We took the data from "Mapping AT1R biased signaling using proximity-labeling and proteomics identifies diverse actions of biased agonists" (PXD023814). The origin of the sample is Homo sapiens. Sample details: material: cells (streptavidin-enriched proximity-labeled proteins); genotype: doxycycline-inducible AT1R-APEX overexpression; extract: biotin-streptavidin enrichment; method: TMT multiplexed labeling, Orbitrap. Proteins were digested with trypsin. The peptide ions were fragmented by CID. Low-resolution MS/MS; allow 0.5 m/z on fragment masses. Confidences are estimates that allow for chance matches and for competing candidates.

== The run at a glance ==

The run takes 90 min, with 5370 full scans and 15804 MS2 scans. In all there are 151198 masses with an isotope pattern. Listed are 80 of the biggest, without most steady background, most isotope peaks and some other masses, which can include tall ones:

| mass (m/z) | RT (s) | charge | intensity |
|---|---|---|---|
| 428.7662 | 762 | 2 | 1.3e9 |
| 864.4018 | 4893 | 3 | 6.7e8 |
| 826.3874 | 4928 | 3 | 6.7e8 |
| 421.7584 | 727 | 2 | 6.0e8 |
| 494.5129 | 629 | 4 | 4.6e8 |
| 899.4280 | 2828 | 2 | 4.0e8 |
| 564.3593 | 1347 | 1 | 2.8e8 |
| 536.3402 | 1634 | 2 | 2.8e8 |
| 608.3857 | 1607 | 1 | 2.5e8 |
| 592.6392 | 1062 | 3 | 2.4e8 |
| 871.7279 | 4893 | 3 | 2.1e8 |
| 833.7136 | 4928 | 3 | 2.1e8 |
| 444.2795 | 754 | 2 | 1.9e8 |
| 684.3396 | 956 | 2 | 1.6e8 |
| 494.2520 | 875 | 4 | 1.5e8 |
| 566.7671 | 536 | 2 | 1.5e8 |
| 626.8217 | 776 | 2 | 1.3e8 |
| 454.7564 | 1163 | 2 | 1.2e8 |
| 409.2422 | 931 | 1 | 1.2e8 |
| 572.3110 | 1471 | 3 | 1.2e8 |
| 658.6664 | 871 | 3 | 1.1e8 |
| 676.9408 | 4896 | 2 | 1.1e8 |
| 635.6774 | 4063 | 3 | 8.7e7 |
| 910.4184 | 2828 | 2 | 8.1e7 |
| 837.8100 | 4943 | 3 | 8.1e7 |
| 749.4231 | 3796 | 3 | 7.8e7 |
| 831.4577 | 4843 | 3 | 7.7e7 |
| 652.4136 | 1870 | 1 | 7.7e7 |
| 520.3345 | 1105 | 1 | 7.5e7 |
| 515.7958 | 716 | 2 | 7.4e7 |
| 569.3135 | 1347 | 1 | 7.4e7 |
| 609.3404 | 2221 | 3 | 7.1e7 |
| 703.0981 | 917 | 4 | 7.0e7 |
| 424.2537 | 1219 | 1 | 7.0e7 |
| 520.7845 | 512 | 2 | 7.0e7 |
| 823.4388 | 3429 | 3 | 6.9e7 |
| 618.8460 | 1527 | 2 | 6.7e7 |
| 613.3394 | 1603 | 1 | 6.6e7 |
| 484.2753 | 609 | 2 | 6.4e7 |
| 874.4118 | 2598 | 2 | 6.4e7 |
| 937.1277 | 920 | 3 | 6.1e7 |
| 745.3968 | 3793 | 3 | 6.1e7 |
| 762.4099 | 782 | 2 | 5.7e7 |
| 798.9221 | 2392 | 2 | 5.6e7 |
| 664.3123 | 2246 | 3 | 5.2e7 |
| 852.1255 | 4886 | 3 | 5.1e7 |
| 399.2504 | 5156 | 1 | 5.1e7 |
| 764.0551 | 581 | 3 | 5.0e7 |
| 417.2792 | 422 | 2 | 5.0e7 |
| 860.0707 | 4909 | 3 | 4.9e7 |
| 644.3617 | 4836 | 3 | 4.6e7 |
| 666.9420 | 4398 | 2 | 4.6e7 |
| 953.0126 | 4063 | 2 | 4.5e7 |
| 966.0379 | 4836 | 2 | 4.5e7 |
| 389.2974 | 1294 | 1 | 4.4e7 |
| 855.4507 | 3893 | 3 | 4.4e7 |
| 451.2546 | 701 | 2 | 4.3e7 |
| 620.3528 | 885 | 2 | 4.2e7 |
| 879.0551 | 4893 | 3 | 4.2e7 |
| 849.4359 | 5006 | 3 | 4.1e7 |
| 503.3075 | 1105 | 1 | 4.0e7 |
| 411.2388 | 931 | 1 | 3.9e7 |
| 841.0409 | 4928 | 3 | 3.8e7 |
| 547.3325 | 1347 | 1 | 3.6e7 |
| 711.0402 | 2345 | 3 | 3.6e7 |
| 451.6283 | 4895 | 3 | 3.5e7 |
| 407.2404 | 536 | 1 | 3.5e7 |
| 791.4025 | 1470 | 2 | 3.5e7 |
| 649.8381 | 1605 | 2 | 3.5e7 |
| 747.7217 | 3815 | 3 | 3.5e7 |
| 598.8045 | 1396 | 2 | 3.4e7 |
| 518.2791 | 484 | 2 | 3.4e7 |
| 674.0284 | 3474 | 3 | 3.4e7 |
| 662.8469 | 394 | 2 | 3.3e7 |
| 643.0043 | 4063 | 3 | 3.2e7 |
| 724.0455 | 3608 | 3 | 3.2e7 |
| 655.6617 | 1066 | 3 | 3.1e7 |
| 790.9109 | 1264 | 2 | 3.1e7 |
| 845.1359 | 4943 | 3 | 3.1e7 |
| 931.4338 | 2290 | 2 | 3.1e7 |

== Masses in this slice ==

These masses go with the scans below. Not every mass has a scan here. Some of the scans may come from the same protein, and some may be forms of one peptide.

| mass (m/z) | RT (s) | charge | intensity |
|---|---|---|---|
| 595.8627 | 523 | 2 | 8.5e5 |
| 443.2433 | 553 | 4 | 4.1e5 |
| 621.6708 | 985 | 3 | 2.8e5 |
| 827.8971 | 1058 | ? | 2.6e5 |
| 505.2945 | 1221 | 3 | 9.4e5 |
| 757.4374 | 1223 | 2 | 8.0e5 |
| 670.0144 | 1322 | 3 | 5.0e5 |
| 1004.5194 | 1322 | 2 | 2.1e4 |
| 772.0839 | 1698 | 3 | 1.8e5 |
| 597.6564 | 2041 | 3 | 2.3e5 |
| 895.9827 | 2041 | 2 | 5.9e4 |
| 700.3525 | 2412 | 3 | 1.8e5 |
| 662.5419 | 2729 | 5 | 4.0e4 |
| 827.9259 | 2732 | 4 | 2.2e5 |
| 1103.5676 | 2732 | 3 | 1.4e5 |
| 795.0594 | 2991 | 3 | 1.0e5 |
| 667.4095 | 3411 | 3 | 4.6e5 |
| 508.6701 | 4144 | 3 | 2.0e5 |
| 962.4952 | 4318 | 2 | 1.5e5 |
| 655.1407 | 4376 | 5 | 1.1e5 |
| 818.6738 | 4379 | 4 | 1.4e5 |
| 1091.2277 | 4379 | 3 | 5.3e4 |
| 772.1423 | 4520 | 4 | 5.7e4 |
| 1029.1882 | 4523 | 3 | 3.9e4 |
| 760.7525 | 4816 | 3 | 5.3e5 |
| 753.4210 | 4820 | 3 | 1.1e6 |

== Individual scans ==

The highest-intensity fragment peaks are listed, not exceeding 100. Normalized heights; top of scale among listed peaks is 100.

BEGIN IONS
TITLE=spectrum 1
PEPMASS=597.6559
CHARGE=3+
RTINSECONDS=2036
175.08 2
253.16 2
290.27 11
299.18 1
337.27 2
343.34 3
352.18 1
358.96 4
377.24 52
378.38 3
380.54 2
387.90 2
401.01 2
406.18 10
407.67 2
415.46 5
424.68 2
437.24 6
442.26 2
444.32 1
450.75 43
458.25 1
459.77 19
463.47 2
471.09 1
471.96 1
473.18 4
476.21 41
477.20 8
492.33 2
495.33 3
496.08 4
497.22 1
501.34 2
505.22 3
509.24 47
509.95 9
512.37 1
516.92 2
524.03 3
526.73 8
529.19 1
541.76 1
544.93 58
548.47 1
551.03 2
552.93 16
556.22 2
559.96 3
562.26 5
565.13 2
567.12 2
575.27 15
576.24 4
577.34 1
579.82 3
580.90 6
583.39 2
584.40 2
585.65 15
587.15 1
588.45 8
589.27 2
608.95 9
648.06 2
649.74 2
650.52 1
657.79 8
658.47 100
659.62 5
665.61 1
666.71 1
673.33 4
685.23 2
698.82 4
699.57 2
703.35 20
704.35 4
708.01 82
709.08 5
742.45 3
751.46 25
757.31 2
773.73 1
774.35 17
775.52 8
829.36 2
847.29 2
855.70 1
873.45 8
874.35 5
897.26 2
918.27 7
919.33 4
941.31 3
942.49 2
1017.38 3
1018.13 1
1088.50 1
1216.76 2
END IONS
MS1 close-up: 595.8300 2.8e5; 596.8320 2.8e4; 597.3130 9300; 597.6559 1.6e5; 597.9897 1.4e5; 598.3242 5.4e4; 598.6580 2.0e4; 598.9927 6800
Labelled peaks: y1 +R 175.08, y2 +D 290.27, y3 +S 377.24, y4 +V 476.21, y5 +V 575.27, y6 +Q 703.35, y7 +A 774.35, y7²⁺ 387.90, y8 +V 873.45, y8²⁺ 437.24, y11²⁺ +SSA 559.96, b4 673.33, b7²⁺ +SSA 459.77, b8 +V 1017.38, b8²⁺ 509.24, b9²⁺ +A 544.93, b10²⁺ +Q 608.95, b11²⁺ +V 658.47, b12²⁺ +V 708.01, b13²⁺ +S 751.46, y7-NH3 757.31, b7-H2O²⁺ 450.75, b12-H2O²⁺ 698.82, y3 13C 378.38, y4 13C 477.20, y5 13C 576.24, y6 13C 704.35, y7 13C 775.52, y8 13C 874.35
Rank 1: (tmt)-SDLQSSAVAQVVSDR
Posterior probability: 99%
From: Protein sidekick-1 (SDK1, Q7Z5N4)

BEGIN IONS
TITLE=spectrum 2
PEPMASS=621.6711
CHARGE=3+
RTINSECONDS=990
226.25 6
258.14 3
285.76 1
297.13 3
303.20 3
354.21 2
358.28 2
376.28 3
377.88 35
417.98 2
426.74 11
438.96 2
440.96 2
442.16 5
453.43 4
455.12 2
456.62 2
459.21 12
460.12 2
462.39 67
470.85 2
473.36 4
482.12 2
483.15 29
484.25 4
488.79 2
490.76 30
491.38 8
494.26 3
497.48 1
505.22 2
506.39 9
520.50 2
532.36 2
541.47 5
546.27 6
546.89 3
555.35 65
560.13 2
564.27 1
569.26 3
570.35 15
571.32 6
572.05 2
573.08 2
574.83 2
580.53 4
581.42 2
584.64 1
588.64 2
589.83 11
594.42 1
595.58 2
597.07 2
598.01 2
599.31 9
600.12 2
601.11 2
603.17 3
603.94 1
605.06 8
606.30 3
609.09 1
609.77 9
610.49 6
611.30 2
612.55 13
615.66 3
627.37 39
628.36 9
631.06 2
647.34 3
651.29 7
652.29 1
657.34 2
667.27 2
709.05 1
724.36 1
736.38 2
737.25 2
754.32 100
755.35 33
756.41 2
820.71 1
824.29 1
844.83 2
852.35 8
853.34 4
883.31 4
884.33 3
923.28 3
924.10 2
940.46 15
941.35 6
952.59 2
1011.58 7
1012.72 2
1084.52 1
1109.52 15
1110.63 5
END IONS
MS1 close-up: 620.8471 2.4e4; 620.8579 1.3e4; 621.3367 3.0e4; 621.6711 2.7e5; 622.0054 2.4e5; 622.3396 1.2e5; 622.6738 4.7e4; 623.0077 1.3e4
Labelled peaks: y3 +GAR 303.20, y5 +GL 473.36, y7 +SP 657.34, y8 +P 754.32, y8²⁺ 377.88, y9²⁺ +E 442.16, y10 +G 940.46, y11 +A 1011.58, y11²⁺ 506.39, b2 +(tmt)-GA 358.28, b3 +T 459.21, b5 +PA 627.37, b7 +PQ 852.35, b7²⁺ 426.74, b9²⁺ +AG 490.76, b10 +E 1109.52, b10²⁺ 555.35, b12²⁺ +PS 647.34, y13-H2O²⁺ 609.77, b10-H2O²⁺ 546.27, a5 599.31, b8²⁺ or y10-NH3²⁺ 462.39, y6 or y12²⁺ 570.35, b3 13C 460.12, b5 13C 628.36, y8 13C 755.35, b7 13C 853.34, y10 13C 941.35, y11 13C 1012.72, b10 13C 1110.63
Rank 1: (tmt)-GATPAPQAGEPSPGLGAR
Posterior probability: 99%
From: Reticulon-1 (RTN1, Q16799)

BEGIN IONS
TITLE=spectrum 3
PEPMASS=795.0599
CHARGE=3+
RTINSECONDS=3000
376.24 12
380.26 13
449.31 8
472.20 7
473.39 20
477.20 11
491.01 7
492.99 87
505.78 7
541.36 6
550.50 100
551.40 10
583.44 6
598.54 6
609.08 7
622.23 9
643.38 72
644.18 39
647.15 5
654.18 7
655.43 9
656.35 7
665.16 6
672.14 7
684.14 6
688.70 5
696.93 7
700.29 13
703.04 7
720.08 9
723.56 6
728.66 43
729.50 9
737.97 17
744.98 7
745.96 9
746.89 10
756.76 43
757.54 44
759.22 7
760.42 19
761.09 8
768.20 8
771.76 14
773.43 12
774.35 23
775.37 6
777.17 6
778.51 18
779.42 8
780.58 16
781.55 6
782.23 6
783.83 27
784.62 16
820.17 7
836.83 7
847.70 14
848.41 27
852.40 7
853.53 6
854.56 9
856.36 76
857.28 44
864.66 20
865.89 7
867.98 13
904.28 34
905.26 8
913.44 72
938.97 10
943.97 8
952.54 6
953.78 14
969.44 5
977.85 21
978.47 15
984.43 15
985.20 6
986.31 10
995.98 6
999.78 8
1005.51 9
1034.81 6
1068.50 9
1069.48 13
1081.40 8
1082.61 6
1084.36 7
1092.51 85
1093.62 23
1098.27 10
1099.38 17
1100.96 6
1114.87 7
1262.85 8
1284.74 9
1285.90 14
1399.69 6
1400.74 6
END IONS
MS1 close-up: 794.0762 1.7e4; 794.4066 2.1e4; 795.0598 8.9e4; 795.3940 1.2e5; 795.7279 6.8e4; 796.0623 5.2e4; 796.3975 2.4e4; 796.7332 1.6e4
Labelled peaks: y1 +K(tmt) 376.24, y3 +MD 622.23, y4²⁺ +H 380.26, y6 +PQ 984.43, y7 +D 1099.38, y10²⁺ +NIW 756.76, y12²⁺ +QA 856.36, y13²⁺ +L 913.44, y14²⁺ +E 977.85, y16²⁺ +ND 1092.51, y16³⁺ 728.66, b11 1284.74, b12 +D 1399.69, y2-H2O 473.39, y6²⁺ or b9²⁺ 492.99, b12²⁺ or y9²⁺ 700.29, b12 13C 1400.74
Rank 1: TVNDELQANIWDPQHMDK(tmt)
Posterior probability: 99%
From: Protein EFR3 homolog B (EFR3B, Q9Y2G0)

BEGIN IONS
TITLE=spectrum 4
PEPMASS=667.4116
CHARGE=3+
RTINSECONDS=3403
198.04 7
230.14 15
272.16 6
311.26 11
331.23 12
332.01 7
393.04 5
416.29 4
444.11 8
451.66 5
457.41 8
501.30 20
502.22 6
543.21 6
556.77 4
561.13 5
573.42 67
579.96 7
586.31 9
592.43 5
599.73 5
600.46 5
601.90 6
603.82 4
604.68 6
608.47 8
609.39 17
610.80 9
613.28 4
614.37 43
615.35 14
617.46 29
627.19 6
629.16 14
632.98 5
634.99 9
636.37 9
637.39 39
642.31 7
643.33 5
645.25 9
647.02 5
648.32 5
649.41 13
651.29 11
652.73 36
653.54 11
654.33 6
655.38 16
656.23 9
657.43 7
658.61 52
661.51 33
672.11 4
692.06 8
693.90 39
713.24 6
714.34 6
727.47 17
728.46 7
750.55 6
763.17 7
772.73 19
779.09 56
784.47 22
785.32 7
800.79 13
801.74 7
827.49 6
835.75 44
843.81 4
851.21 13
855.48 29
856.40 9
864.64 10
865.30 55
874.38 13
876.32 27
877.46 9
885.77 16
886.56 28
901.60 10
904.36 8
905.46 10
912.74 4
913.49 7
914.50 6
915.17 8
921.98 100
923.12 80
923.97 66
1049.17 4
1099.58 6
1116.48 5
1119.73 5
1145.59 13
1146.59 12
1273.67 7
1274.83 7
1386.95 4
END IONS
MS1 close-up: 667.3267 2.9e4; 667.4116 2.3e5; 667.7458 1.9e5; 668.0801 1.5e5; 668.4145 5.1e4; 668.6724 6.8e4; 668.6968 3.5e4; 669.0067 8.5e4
Labelled peaks: y2 +PR 272.16, y6 901.60, y8 +PF 1145.59, y8²⁺ 573.42, y10 +GA 1273.67, y10²⁺ 637.39, y11²⁺ +I 693.90, y12²⁺ +I 750.55, y13²⁺ +G 779.09, y14²⁺ +I 835.75, b1 +(tmt)-T 331.23, b3 +IG 501.30, b4 +I 614.37, b5 +I 727.47, b6 +G 784.47, b7 +A 855.48, b9 +PF 1099.58, b11²⁺ +SK(tmt) 772.73, b12²⁺ +G 800.79, b13²⁺ +Q 865.30, b14²⁺ +P 913.49, a2 416.29, precursor-H2O³⁺ 661.51, b3 13C 502.22, b4 13C 615.35, b5 13C 728.46, b6 13C 785.32, b7 13C 856.40, y8 13C 1146.59
Rank 1: (tmt)-TIGIIGAPFSK(tmt)GQPR
Posterior probability: 99%
From: Arginase-1 (ARG1, P05089)

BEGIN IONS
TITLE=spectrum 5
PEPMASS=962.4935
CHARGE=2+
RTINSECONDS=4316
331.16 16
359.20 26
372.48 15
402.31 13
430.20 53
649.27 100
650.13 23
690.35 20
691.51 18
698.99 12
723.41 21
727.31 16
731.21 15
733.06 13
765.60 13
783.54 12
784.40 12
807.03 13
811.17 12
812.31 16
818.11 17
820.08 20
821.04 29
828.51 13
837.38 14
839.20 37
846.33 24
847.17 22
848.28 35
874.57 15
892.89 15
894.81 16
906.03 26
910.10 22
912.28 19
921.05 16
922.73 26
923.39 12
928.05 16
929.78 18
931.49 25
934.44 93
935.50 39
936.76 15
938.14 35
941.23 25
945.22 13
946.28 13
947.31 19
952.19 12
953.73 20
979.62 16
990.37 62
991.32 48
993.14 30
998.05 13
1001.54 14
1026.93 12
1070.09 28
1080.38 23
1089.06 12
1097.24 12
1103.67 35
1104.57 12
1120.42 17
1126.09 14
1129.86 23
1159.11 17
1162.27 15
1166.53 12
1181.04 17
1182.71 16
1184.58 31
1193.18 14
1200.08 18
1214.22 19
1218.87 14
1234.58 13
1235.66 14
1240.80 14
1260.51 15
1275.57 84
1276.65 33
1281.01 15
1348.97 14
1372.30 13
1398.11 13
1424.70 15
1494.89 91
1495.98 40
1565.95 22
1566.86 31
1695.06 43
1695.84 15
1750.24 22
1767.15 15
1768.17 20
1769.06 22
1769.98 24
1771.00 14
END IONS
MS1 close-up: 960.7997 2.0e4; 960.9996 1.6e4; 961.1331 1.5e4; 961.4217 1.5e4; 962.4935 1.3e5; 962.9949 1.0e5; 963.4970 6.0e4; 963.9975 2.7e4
Labelled peaks: y5 649.27, y8 +PED 990.37, y9 +L 1103.67, y10 +M 1234.58, y12 +PY 1494.89, y13²⁺ +A 783.54, b1 +(tmt)-E 359.20, b2 +A 430.20, b4 +PY 690.35, b6 +ML 934.44, b9 +PED 1275.57, a1 331.16, precursor-H2O²⁺ 953.73, y5 13C 650.13, b6 13C 935.50, y8 13C 991.32, y9 13C 1104.57, b9 13C 1276.65, y12 13C 1495.98
Rank 1: (tmt)-EAPYMLPEDVFVER
Posterior probability: 99%
From: Protein EFR3 homolog B (EFR3B, Q9Y2G0)

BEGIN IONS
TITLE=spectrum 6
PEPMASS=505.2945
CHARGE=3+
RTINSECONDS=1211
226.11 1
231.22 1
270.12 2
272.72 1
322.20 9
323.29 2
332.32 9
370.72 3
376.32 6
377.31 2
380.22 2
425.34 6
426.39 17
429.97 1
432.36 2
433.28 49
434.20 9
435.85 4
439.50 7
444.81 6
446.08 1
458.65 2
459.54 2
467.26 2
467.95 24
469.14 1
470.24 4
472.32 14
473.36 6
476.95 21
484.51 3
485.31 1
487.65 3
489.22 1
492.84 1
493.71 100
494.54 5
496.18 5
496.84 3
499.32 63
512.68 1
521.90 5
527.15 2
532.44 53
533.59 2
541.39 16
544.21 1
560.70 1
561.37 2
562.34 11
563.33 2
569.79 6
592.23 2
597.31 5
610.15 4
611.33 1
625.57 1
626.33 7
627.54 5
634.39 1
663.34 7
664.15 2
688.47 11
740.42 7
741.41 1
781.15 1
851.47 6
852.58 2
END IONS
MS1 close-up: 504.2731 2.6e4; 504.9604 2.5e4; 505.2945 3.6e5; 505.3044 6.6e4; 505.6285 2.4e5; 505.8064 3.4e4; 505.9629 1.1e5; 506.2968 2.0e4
Labelled peaks: y1 +K(tmt) 376.32, y2 +G 433.28, y3 +E 562.34, y4 +T 663.34, y4²⁺ 332.32, y6²⁺ +PQ 444.81, y8²⁺ +PG 521.90, b2 +(tmt)-EL 472.32, b4 +PG 626.33, b6 +PQ 851.47, b6²⁺ 426.39, b7²⁺ +T 476.95, b7-H2O²⁺ 467.95, b8-H2O²⁺ 532.44, a3 or b8²⁺ 541.39, precursor-H2O³⁺ 499.32, y1 13C 377.31, y2 13C 434.20, y3 13C 563.33, y4 13C 664.15, b6 13C 852.58
Rank 1: (tmt)-ELPGPQTEGK(tmt)
Posterior probability: 99%
From: Phosphoprotein associated with glycosphingolipid-enriched microdomains 1 (PAG1, Q9NWQ8)

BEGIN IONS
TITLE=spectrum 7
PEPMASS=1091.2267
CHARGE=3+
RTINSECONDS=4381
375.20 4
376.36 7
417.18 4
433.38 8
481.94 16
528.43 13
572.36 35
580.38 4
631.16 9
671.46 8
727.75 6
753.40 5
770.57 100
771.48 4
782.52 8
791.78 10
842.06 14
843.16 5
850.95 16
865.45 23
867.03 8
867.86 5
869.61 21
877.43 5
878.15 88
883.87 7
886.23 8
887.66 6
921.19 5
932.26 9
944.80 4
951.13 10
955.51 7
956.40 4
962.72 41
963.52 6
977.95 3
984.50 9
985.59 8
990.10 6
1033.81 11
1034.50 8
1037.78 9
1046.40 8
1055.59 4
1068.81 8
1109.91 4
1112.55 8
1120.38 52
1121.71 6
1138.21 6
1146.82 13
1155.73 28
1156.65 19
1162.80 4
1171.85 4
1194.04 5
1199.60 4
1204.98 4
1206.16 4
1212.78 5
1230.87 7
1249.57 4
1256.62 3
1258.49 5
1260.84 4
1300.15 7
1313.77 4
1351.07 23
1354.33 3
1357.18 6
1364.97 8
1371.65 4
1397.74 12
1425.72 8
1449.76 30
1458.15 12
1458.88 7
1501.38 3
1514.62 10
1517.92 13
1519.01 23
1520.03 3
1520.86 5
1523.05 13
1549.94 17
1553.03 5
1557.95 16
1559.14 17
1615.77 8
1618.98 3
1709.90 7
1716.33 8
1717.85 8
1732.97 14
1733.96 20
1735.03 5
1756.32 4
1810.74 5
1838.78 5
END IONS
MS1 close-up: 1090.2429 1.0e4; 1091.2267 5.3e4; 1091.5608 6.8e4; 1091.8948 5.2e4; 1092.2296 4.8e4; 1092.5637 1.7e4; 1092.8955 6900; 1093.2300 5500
Labelled peaks: y1 +K(tmt) 376.36, y3 +PV 572.36, y4 +V 671.46, y6 +PP 865.45, y6²⁺ 433.38, y7 +P 962.72, y7²⁺ 481.94, y8 +A 1033.81, y9 +E 1162.80, y10 +E(na) 1313.77, y12²⁺ +PE 770.57, y23²⁺ 1364.97, y25²⁺ +SV 1458.15, b9 1199.60, b10 +G 1256.62, b14 1732.97, b14²⁺ 867.03, b17²⁺ +PEE(na) 1055.59, b18²⁺ +E 1120.38, b19²⁺ +A 1155.73, b23²⁺ 1351.07, b6-NH3 869.61, b7-H2O 955.51, b19-H2O²⁺ 1146.82, b7-H2O 13C 956.40
Rank 1: (tmt)-QSVNVESILGNSC(cam)DPEEEAPPPVPVK(tmt) with a sodium ion in place of a proton (+21.982 Da); the site is not settled
Posterior probability: 90%
From: Phosphoprotein associated with glycosphingolipid-enriched microdomains 1 (PAG1, Q9NWQ8)

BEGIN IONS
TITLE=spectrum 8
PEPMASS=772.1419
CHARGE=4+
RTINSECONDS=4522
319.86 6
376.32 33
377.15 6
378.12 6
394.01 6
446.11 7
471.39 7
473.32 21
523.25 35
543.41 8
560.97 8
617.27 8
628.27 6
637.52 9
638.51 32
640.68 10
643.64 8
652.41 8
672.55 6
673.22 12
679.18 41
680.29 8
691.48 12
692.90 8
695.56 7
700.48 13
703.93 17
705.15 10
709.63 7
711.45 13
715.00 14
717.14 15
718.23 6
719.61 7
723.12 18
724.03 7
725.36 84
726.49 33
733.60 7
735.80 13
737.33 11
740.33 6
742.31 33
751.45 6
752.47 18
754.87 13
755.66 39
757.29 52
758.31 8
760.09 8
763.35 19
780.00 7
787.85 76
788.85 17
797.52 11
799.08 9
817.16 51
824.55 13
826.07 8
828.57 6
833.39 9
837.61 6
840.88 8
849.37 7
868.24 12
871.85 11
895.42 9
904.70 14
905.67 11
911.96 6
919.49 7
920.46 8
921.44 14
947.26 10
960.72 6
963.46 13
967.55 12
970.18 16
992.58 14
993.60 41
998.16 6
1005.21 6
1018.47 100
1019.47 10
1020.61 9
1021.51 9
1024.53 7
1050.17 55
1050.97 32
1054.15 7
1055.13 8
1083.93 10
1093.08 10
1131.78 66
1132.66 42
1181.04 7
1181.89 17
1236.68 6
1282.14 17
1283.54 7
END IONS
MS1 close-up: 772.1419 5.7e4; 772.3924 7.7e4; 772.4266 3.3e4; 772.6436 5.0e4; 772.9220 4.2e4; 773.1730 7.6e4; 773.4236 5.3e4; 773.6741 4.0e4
Labelled peaks: y1 +K(tmt) 376.32, y2 +F 523.25, y3 +D 638.51, y3²⁺ 319.86, y4 +S 725.36, y5 +V 824.55, y11²⁺ 754.87, y13²⁺ +PE 868.24, y17²⁺ 1093.08, b9 1236.68, b16²⁺ 992.58, b17²⁺ +D 1050.17, b18²⁺ +Y 1131.78, b19²⁺ +V 1181.04, b21²⁺ +SD 1282.14, y1 13C 377.15, y4 13C 726.49
Rank 1: (tmt)-TIQSELGDYDPELHGVDYVSDFK(tmt)
Posterior probability: 99%
From: Protein 4.1 (EPB41, P11171)

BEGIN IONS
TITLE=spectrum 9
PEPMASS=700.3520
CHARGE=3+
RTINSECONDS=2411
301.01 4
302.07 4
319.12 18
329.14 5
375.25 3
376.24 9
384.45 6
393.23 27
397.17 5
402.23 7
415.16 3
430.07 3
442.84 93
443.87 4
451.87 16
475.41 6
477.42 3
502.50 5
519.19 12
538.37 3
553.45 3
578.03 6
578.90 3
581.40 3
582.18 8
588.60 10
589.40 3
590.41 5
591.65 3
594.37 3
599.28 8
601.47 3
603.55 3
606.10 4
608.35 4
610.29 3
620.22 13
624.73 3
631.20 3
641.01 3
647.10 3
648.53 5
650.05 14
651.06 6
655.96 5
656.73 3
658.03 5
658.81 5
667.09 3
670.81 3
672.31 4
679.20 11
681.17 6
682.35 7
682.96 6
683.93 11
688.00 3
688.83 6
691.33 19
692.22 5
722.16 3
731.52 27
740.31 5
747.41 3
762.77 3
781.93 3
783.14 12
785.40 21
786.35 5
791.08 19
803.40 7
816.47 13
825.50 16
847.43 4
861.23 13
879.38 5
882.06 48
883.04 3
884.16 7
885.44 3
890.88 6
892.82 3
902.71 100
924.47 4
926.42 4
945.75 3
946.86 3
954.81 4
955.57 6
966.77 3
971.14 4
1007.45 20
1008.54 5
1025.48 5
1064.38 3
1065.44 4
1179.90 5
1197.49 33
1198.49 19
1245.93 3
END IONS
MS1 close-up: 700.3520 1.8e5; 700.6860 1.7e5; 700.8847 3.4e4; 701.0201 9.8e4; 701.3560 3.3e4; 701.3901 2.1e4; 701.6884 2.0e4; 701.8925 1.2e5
Labelled peaks: y3 +QGD 319.12, y5 +SI 519.19, y6 +T 620.22, y11 1197.49, b6 803.40, b7²⁺ +V 451.87, b13²⁺ 791.08, y4-NH3 415.16, b6-H2O 785.40, b7-NH3 885.44, b10-H2O²⁺ 599.28, b11-H2O²⁺ 650.05, b12-H2O²⁺ 731.52, b14-H2O²⁺ 825.50, b15-H2O²⁺ 882.06, y11 13C 1198.49
Rank 1: (tmt)-SGQSLTVPESTYTSIQGD
Posterior probability: 99%
From: Phosphoprotein associated with glycosphingolipid-enriched microdomains 1 (PAG1, Q9NWQ8)

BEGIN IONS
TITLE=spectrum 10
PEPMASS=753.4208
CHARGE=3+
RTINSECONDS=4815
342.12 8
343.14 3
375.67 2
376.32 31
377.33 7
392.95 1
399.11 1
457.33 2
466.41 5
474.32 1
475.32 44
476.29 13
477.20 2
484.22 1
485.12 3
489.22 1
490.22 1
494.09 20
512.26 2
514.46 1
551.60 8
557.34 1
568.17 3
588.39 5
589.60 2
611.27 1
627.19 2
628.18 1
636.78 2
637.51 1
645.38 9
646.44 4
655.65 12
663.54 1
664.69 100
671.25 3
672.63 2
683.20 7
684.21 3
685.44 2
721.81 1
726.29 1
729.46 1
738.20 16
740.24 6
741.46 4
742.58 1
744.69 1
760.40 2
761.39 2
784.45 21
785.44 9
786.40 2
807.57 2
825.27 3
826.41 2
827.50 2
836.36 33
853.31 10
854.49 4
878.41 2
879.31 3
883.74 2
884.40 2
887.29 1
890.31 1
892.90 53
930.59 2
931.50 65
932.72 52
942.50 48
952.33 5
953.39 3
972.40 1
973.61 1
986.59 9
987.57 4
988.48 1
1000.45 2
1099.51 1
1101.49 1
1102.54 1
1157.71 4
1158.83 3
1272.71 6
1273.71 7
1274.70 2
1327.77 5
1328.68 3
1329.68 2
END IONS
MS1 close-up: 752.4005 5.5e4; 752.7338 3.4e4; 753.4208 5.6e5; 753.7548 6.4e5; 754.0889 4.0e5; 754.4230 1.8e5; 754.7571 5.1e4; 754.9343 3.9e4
Labelled peaks: y1 +K(tmt) 376.32, y2 +V 475.32, y3 +L 588.39, y4 +G 645.38, y5 +D 760.40, y7 +PE 986.59, y7²⁺ 494.09, y8²⁺ +D 551.60, y10 +PE 1327.77, y10²⁺ 664.69, y11²⁺ +F 738.20, b4 671.25, b5 +I 784.45, b6 +F 931.50, b8 +PE 1157.71, b9 +D 1272.71, b9²⁺ 636.78, b13²⁺ 836.36, b14²⁺ +L 892.90, y10-H2O²⁺ or y10-NH3²⁺ 655.65, y1 13C 377.33, y2 13C 476.29, y4 13C 646.44, b5 13C 785.44, y7 13C 987.57, b8 13C 1158.83, y10 13C 1328.68
Rank 1: (tmt)-LVDNIFPEDPEDGLVK(tmt)
Posterior probability: 99%
From: Protein EFR3 homolog B (EFR3B, Q9Y2G0)

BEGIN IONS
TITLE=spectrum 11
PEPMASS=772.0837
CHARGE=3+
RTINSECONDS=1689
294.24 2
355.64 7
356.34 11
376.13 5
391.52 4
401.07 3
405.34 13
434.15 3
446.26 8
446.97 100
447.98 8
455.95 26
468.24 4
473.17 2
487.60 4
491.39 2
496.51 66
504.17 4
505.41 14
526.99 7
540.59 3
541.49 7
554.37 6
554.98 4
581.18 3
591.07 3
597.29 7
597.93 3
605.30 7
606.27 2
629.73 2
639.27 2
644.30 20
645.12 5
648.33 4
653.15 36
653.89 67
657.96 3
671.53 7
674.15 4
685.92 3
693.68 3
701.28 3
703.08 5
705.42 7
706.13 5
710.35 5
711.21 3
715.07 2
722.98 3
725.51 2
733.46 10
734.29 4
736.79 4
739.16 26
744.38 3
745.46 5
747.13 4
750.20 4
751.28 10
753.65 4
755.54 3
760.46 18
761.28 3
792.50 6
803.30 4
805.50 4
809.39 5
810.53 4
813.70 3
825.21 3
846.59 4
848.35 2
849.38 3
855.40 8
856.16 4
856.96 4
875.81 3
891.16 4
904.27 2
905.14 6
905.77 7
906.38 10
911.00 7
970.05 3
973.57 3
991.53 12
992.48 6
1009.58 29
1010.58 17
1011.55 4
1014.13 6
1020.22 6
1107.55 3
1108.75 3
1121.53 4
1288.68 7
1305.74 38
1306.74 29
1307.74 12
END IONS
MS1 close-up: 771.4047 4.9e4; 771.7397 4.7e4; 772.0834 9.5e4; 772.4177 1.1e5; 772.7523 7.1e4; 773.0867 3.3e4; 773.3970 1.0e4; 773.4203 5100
Labelled peaks: y4 733.46, y8 1107.55, y10 +PT 1305.74, y10²⁺ 653.15, b2 +(tmt)-TH 468.24, b4 +IE 710.35, b5 +V 809.39, b5²⁺ 405.34, b6²⁺ +T 455.95, b7 +V 1009.58, b7²⁺ 505.41, b14²⁺ 855.40, b15²⁺ +T 906.38, y10-H2O²⁺ 644.30, b6-H2O²⁺ 446.97, b7-H2O 991.53, b7-H2O²⁺ 496.51, b4 13C 711.21, y4 13C 734.29, b7 13C 1010.58, y8 13C 1108.75, y10 13C 1306.74
Rank 1: (tmt)-THIEVTVPTSN(deam)GDQTQK(tmt)
Posterior probability: 85%
Other possibilities: (tmt)-THIEVTVPTSNGDQ(deam)TQK(tmt) [5%]
From: Protein 4.1 (EPB41, P11171)

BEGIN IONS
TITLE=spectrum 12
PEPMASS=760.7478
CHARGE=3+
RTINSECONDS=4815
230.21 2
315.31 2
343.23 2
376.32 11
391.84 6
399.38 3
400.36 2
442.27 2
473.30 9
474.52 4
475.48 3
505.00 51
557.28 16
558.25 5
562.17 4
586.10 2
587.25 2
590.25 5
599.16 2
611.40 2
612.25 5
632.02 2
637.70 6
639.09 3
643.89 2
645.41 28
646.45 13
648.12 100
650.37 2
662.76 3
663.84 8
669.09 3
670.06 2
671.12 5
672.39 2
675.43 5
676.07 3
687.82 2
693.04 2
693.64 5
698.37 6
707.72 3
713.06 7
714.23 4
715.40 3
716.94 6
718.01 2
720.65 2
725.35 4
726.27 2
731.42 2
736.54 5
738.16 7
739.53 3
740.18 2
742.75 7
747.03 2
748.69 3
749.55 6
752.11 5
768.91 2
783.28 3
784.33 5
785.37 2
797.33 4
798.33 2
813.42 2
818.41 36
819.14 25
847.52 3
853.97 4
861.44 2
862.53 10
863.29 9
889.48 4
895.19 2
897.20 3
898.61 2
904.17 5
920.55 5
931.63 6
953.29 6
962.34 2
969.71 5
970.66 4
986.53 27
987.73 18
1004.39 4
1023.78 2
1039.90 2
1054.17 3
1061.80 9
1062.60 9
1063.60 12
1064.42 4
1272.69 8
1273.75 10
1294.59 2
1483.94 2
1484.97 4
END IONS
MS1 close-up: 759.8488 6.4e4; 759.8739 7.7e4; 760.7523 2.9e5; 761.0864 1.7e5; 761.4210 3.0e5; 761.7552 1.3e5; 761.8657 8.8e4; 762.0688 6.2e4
Compared with scan 10, the neutral mass is about 21.98 Da heavier. Shared peaks include that scan's b5, b6, y1, y4 and y7. Shifted by that mass, divided by the ion's charge: that scan's b9 to 1294.59, b9²⁺ to 648.12, y10²⁺ to 675.43.
Labelled peaks: y1 +K(tmt) 376.32, y4 +GLV 645.41, y6 +ED 889.48, y7 +P 986.53, y10²⁺ +PE(na)D 675.43, y13²⁺ +NIF 862.53, b1 +(tmt)-L 343.23, b2 +V 442.27, b3 +D 557.28, b5 +NI 784.33, b6 +F 931.63, b9 +PE(na)D 1294.59, b9²⁺ 648.12, b12²⁺ +PED 818.41, a1 315.31, b3 13C 558.25, y4 13C 646.45, b5 13C 785.37
Rank 1: (tmt)-LVDNIFPEDPEDGLVK(tmt) with a sodium ion in place of a proton (+21.982 Da); the site is not settled
Posterior probability: 90%
From: Protein EFR3 homolog B (EFR3B, Q9Y2G0)

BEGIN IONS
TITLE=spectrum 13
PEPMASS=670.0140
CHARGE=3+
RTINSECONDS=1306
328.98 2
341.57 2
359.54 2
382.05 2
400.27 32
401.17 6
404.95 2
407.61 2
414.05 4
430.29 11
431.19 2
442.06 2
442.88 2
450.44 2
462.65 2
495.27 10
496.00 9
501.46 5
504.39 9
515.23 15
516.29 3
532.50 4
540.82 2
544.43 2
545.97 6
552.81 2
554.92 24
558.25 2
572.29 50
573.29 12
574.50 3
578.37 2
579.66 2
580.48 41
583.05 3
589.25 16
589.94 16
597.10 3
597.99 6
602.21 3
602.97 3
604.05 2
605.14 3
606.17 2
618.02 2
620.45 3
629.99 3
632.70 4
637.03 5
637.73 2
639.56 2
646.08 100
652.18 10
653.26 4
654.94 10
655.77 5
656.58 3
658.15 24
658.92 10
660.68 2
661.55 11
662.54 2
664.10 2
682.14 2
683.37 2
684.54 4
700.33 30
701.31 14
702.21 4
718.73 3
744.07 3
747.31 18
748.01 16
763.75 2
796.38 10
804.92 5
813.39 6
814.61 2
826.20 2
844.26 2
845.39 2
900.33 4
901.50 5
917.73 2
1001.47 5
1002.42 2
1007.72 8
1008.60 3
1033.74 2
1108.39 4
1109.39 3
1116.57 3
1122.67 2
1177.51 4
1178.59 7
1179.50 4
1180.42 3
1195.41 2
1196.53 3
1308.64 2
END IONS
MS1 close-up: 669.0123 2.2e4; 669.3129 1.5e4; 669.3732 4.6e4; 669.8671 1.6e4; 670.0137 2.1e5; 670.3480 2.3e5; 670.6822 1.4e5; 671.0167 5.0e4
Labelled peaks: y3 +PQR 400.27, y4 +D 515.23, y5 +G 572.29, y6 +Q 700.33, y7 +I 813.39, y9 +TS 1001.47, y9²⁺ 501.46, b2 +(tmt)-TV 430.29, b7²⁺ 504.39, b8²⁺ +T 554.92, b10 +SI 1308.64, b10²⁺ 654.94, b12²⁺ +QG 747.31, b13²⁺ +D 804.92, b9-H2O²⁺ 589.25, b10-H2O²⁺ 646.08, y7-NH3 or b13-H2O²⁺ 796.38, y3 13C 401.17, b2 13C 431.19, y4 13C 516.29, y5 13C 573.29, y6 13C 701.31, y9 13C 1002.42
Rank 1: (tmt)-TVPESTYTSIQGDPQR
Posterior probability: 99%
From: Phosphoprotein associated with glycosphingolipid-enriched microdomains 1 (PAG1, Q9NWQ8)

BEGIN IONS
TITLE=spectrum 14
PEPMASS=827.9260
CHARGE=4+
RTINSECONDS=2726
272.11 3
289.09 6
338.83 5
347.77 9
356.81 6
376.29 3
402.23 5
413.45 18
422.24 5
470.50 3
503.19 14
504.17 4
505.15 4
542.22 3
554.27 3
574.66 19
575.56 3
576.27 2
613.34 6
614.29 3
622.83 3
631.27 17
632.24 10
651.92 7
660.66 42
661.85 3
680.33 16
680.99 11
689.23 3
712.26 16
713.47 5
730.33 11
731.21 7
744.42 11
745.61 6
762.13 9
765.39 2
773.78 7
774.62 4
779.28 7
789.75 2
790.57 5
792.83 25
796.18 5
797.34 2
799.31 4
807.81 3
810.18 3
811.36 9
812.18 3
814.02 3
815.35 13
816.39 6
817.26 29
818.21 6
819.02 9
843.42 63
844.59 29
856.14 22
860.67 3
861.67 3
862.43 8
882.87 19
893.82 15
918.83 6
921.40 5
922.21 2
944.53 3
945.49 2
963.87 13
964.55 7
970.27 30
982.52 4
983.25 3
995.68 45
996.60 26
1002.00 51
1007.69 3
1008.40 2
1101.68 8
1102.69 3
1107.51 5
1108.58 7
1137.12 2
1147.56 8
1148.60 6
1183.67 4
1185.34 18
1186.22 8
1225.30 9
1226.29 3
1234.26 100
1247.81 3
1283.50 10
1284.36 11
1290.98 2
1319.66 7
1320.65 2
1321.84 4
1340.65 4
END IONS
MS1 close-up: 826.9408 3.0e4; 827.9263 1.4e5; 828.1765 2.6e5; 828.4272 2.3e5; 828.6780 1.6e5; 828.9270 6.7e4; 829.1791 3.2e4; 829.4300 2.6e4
Labelled peaks: y2 +NR 289.09, y3 +L 402.23, y4 +T 503.19, y5 +Q 631.27, y6 +I 744.42, y7 +A 815.35, y8 +E 944.53, y9 +Y 1107.51, y11 +PD 1319.66, y21²⁺ 1185.34, y24²⁺ +TLP 1340.65, b3 +(tmt)-TPN 542.22, b5 +ST 730.33, b6 +L 843.42, b9 +PPA 1108.58, b15²⁺ 882.87, b17²⁺ +PE 995.68, b19²⁺ +PD 1101.68, b22²⁺ +YEA 1283.50, b5-H2O 712.26, b10-H2O 1147.56, y4 13C 504.17, y6 13C 745.61, y7 13C 816.39, b6 13C 844.59, y8 13C 945.49, y11 13C 1320.65
Rank 1: (tmt)-TPNSTLPPAGRPSEEPEPDYEAIQTLNR
Posterior probability: 99%
From: Phosphoprotein associated with glycosphingolipid-enriched microdomains 1 (PAG1, Q9NWQ8)

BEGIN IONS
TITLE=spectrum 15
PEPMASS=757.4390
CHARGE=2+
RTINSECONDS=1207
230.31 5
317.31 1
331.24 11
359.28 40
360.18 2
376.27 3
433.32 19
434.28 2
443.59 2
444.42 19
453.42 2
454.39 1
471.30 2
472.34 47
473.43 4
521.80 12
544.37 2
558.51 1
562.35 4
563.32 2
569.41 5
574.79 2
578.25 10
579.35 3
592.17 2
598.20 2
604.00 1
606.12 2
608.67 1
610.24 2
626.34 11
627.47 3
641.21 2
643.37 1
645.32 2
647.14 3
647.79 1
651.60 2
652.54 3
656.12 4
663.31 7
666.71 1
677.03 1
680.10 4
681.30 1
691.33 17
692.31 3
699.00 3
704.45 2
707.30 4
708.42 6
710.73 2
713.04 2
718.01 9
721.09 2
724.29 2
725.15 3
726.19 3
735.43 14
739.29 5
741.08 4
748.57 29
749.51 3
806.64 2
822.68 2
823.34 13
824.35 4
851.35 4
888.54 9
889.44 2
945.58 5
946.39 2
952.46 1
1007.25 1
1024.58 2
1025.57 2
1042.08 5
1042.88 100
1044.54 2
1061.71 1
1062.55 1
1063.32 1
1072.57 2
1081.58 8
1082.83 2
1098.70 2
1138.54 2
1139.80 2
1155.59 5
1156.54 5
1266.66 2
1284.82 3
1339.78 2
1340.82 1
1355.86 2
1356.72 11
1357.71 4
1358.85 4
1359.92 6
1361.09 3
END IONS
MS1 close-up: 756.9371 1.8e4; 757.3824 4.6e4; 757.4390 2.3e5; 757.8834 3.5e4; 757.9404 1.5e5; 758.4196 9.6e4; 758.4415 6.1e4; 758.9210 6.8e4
The same neutral mass as scan 6, in a different charge state and at about the same time. Shared peaks include scan 6's b2, b4, y1, y2, y3, y4 and y8²⁺.
Labelled peaks: y1 +K(tmt) 376.27, y2 +G 433.32, y3 +E 562.35, y4 +T 663.31, y6 +PQ 888.54, y7 +G 945.58, y8²⁺ +P 521.80, y9²⁺ +L 578.25, b1 +(tmt)-E 359.28, b2 +L 472.34, b3 +P 569.41, b4 +G 626.34, b8 1081.58, b9 +G 1138.54, y8-H2O 1024.58, a1 331.24, a2 444.42, precursor-H2O²⁺ 748.57, b1 13C 360.18, y2 13C 434.28, y3 13C 563.32, b4 13C 627.47, y6 13C 889.44, y7 13C 946.39
Rank 1: (tmt)-ELPGPQTEGK(tmt)
Posterior probability: 99%
From: Phosphoprotein associated with glycosphingolipid-enriched microdomains 1 (PAG1, Q9NWQ8)

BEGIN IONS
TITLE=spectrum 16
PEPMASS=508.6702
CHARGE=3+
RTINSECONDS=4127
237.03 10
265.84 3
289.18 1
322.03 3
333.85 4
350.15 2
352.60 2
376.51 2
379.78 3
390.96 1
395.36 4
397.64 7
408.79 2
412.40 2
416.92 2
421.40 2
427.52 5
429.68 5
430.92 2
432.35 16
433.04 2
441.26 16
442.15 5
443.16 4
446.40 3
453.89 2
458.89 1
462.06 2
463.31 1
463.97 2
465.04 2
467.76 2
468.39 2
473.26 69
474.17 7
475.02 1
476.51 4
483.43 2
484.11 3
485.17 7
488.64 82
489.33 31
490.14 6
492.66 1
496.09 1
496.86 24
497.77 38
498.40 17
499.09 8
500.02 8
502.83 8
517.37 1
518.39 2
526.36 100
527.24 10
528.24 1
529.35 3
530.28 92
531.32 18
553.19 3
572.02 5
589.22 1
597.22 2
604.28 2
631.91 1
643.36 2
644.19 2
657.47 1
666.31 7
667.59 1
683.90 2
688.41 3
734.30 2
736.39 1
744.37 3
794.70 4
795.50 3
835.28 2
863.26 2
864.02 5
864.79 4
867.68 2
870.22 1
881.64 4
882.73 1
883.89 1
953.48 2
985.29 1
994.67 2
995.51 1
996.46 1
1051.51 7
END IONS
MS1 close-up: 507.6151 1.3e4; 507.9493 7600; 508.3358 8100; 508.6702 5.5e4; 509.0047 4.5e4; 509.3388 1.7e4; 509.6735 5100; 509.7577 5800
Labelled peaks: y2 +PK(tmt) 473.26, y2²⁺ 237.03, y3 +G 530.28, y6²⁺ +QSL 429.68, b3 +(tmt)-PLI 553.19, b4 +L 666.31, b5²⁺ +Q 397.64, b6 +S 881.64, b6²⁺ 441.26, b7 +L 994.67, b7²⁺ 497.77, b8 +G 1051.51, b8²⁺ 526.36, b6-H2O²⁺ 432.35, b7-H2O²⁺ 488.64, precursor-H2O³⁺ 502.83, y2 13C 474.17, y3 13C 531.32, b6 13C 882.73, b7 13C 995.51
Rank 1: (tmt)-PLILQSLGPK(tmt)
Posterior probability: 99%
From: CD2-associated protein (CD2AP, Q9Y5K6)

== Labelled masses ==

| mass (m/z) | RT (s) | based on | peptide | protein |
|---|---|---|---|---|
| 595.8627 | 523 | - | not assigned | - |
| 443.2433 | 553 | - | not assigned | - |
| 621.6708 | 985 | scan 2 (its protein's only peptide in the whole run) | (tmt)-GATPAPQAGEPSPGLGAR | RTN1 (rests on one peptide) |
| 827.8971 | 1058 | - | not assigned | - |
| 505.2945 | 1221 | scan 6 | (tmt)-ELPGPQTEGK(tmt) | PAG1 |
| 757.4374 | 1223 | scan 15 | (tmt)-ELPGPQTEGK(tmt) | PAG1 |
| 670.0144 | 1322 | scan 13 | (tmt)-TVPESTYTSIQGDPQR | PAG1 |
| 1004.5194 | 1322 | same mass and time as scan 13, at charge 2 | (tmt)-TVPESTYTSIQGDPQR | PAG1 |
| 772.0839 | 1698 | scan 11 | (tmt)-THIEVTVPTSN(deam)GDQTQK(tmt) (site uncertain) | EPB41 |
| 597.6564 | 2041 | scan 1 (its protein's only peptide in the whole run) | (tmt)-SDLQSSAVAQVVSDR | SDK1 (rests on one peptide) |
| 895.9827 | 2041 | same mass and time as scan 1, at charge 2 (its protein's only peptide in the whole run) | (tmt)-SDLQSSAVAQVVSDR | SDK1 (rests on one peptide) |
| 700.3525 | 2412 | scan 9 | (tmt)-SGQSLTVPESTYTSIQGD | PAG1 |
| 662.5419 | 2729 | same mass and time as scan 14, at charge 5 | (tmt)-TPNSTLPPAGRPSEEPEPDYEAIQTLNR | PAG1 |
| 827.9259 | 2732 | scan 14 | (tmt)-TPNSTLPPAGRPSEEPEPDYEAIQTLNR | PAG1 |
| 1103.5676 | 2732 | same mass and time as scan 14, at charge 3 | (tmt)-TPNSTLPPAGRPSEEPEPDYEAIQTLNR | PAG1 |
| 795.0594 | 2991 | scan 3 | TVNDELQANIWDPQHMDK(tmt) | EFR3B |
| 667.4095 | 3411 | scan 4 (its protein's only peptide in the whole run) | (tmt)-TIGIIGAPFSK(tmt)GQPR | ARG1 (rests on one peptide) |
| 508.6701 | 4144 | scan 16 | (tmt)-PLILQSLGPK(tmt) | CD2AP |
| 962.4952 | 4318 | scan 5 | (tmt)-EAPYMLPEDVFVER | EFR3B |
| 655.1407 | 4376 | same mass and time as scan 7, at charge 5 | (tmt)-QSVNVESILGNSC(cam)DPEEEAPPPVPVK(tmt) + a sodium ion in place of a proton (+21.982 Da) (site open) | PAG1 |
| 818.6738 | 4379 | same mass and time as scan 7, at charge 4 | (tmt)-QSVNVESILGNSC(cam)DPEEEAPPPVPVK(tmt) plus a sodium ion in place of a proton (+21.982 Da), site not determined | PAG1 |
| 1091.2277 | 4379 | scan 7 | (tmt)-QSVNVESILGNSC(cam)DPEEEAPPPVPVK(tmt) with a sodium ion in place of a proton (+21.982 Da); the site is not settled | PAG1 |
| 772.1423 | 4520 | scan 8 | (tmt)-TIQSELGDYDPELHGVDYVSDFK(tmt) | EPB41 |
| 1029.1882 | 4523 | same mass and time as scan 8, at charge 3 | (tmt)-TIQSELGDYDPELHGVDYVSDFK(tmt) | EPB41 |
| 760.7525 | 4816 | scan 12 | (tmt)-LVDNIFPEDPEDGLVK(tmt) plus a sodium ion in place of a proton (+21.982 Da), site not determined | EFR3B |
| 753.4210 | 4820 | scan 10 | (tmt)-LVDNIFPEDPEDGLVK(tmt) | EFR3B |

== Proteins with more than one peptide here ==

- Scans 3, 5, 10 and 12: 3 peptides of Protein EFR3 homolog B (EFR3B, Q9Y2G0). These scans cover residues 18-33, 178-195 and 626-639 of its 817 residues.
- Scans 6, 7, 9, 13, 14 and 15: 5 peptides of Phosphoprotein associated with glycosphingolipid-enriched microdomains 1 (PAG1, Q9NWQ8). These scans cover residues 212-221, 238-263, 330-350 and 368-395 of its 432 residues.
- Scans 8 and 11: 2 peptides of Protein 4.1 (EPB41, P11171). These scans cover residues 332-354 and 619-635 of its 864 residues.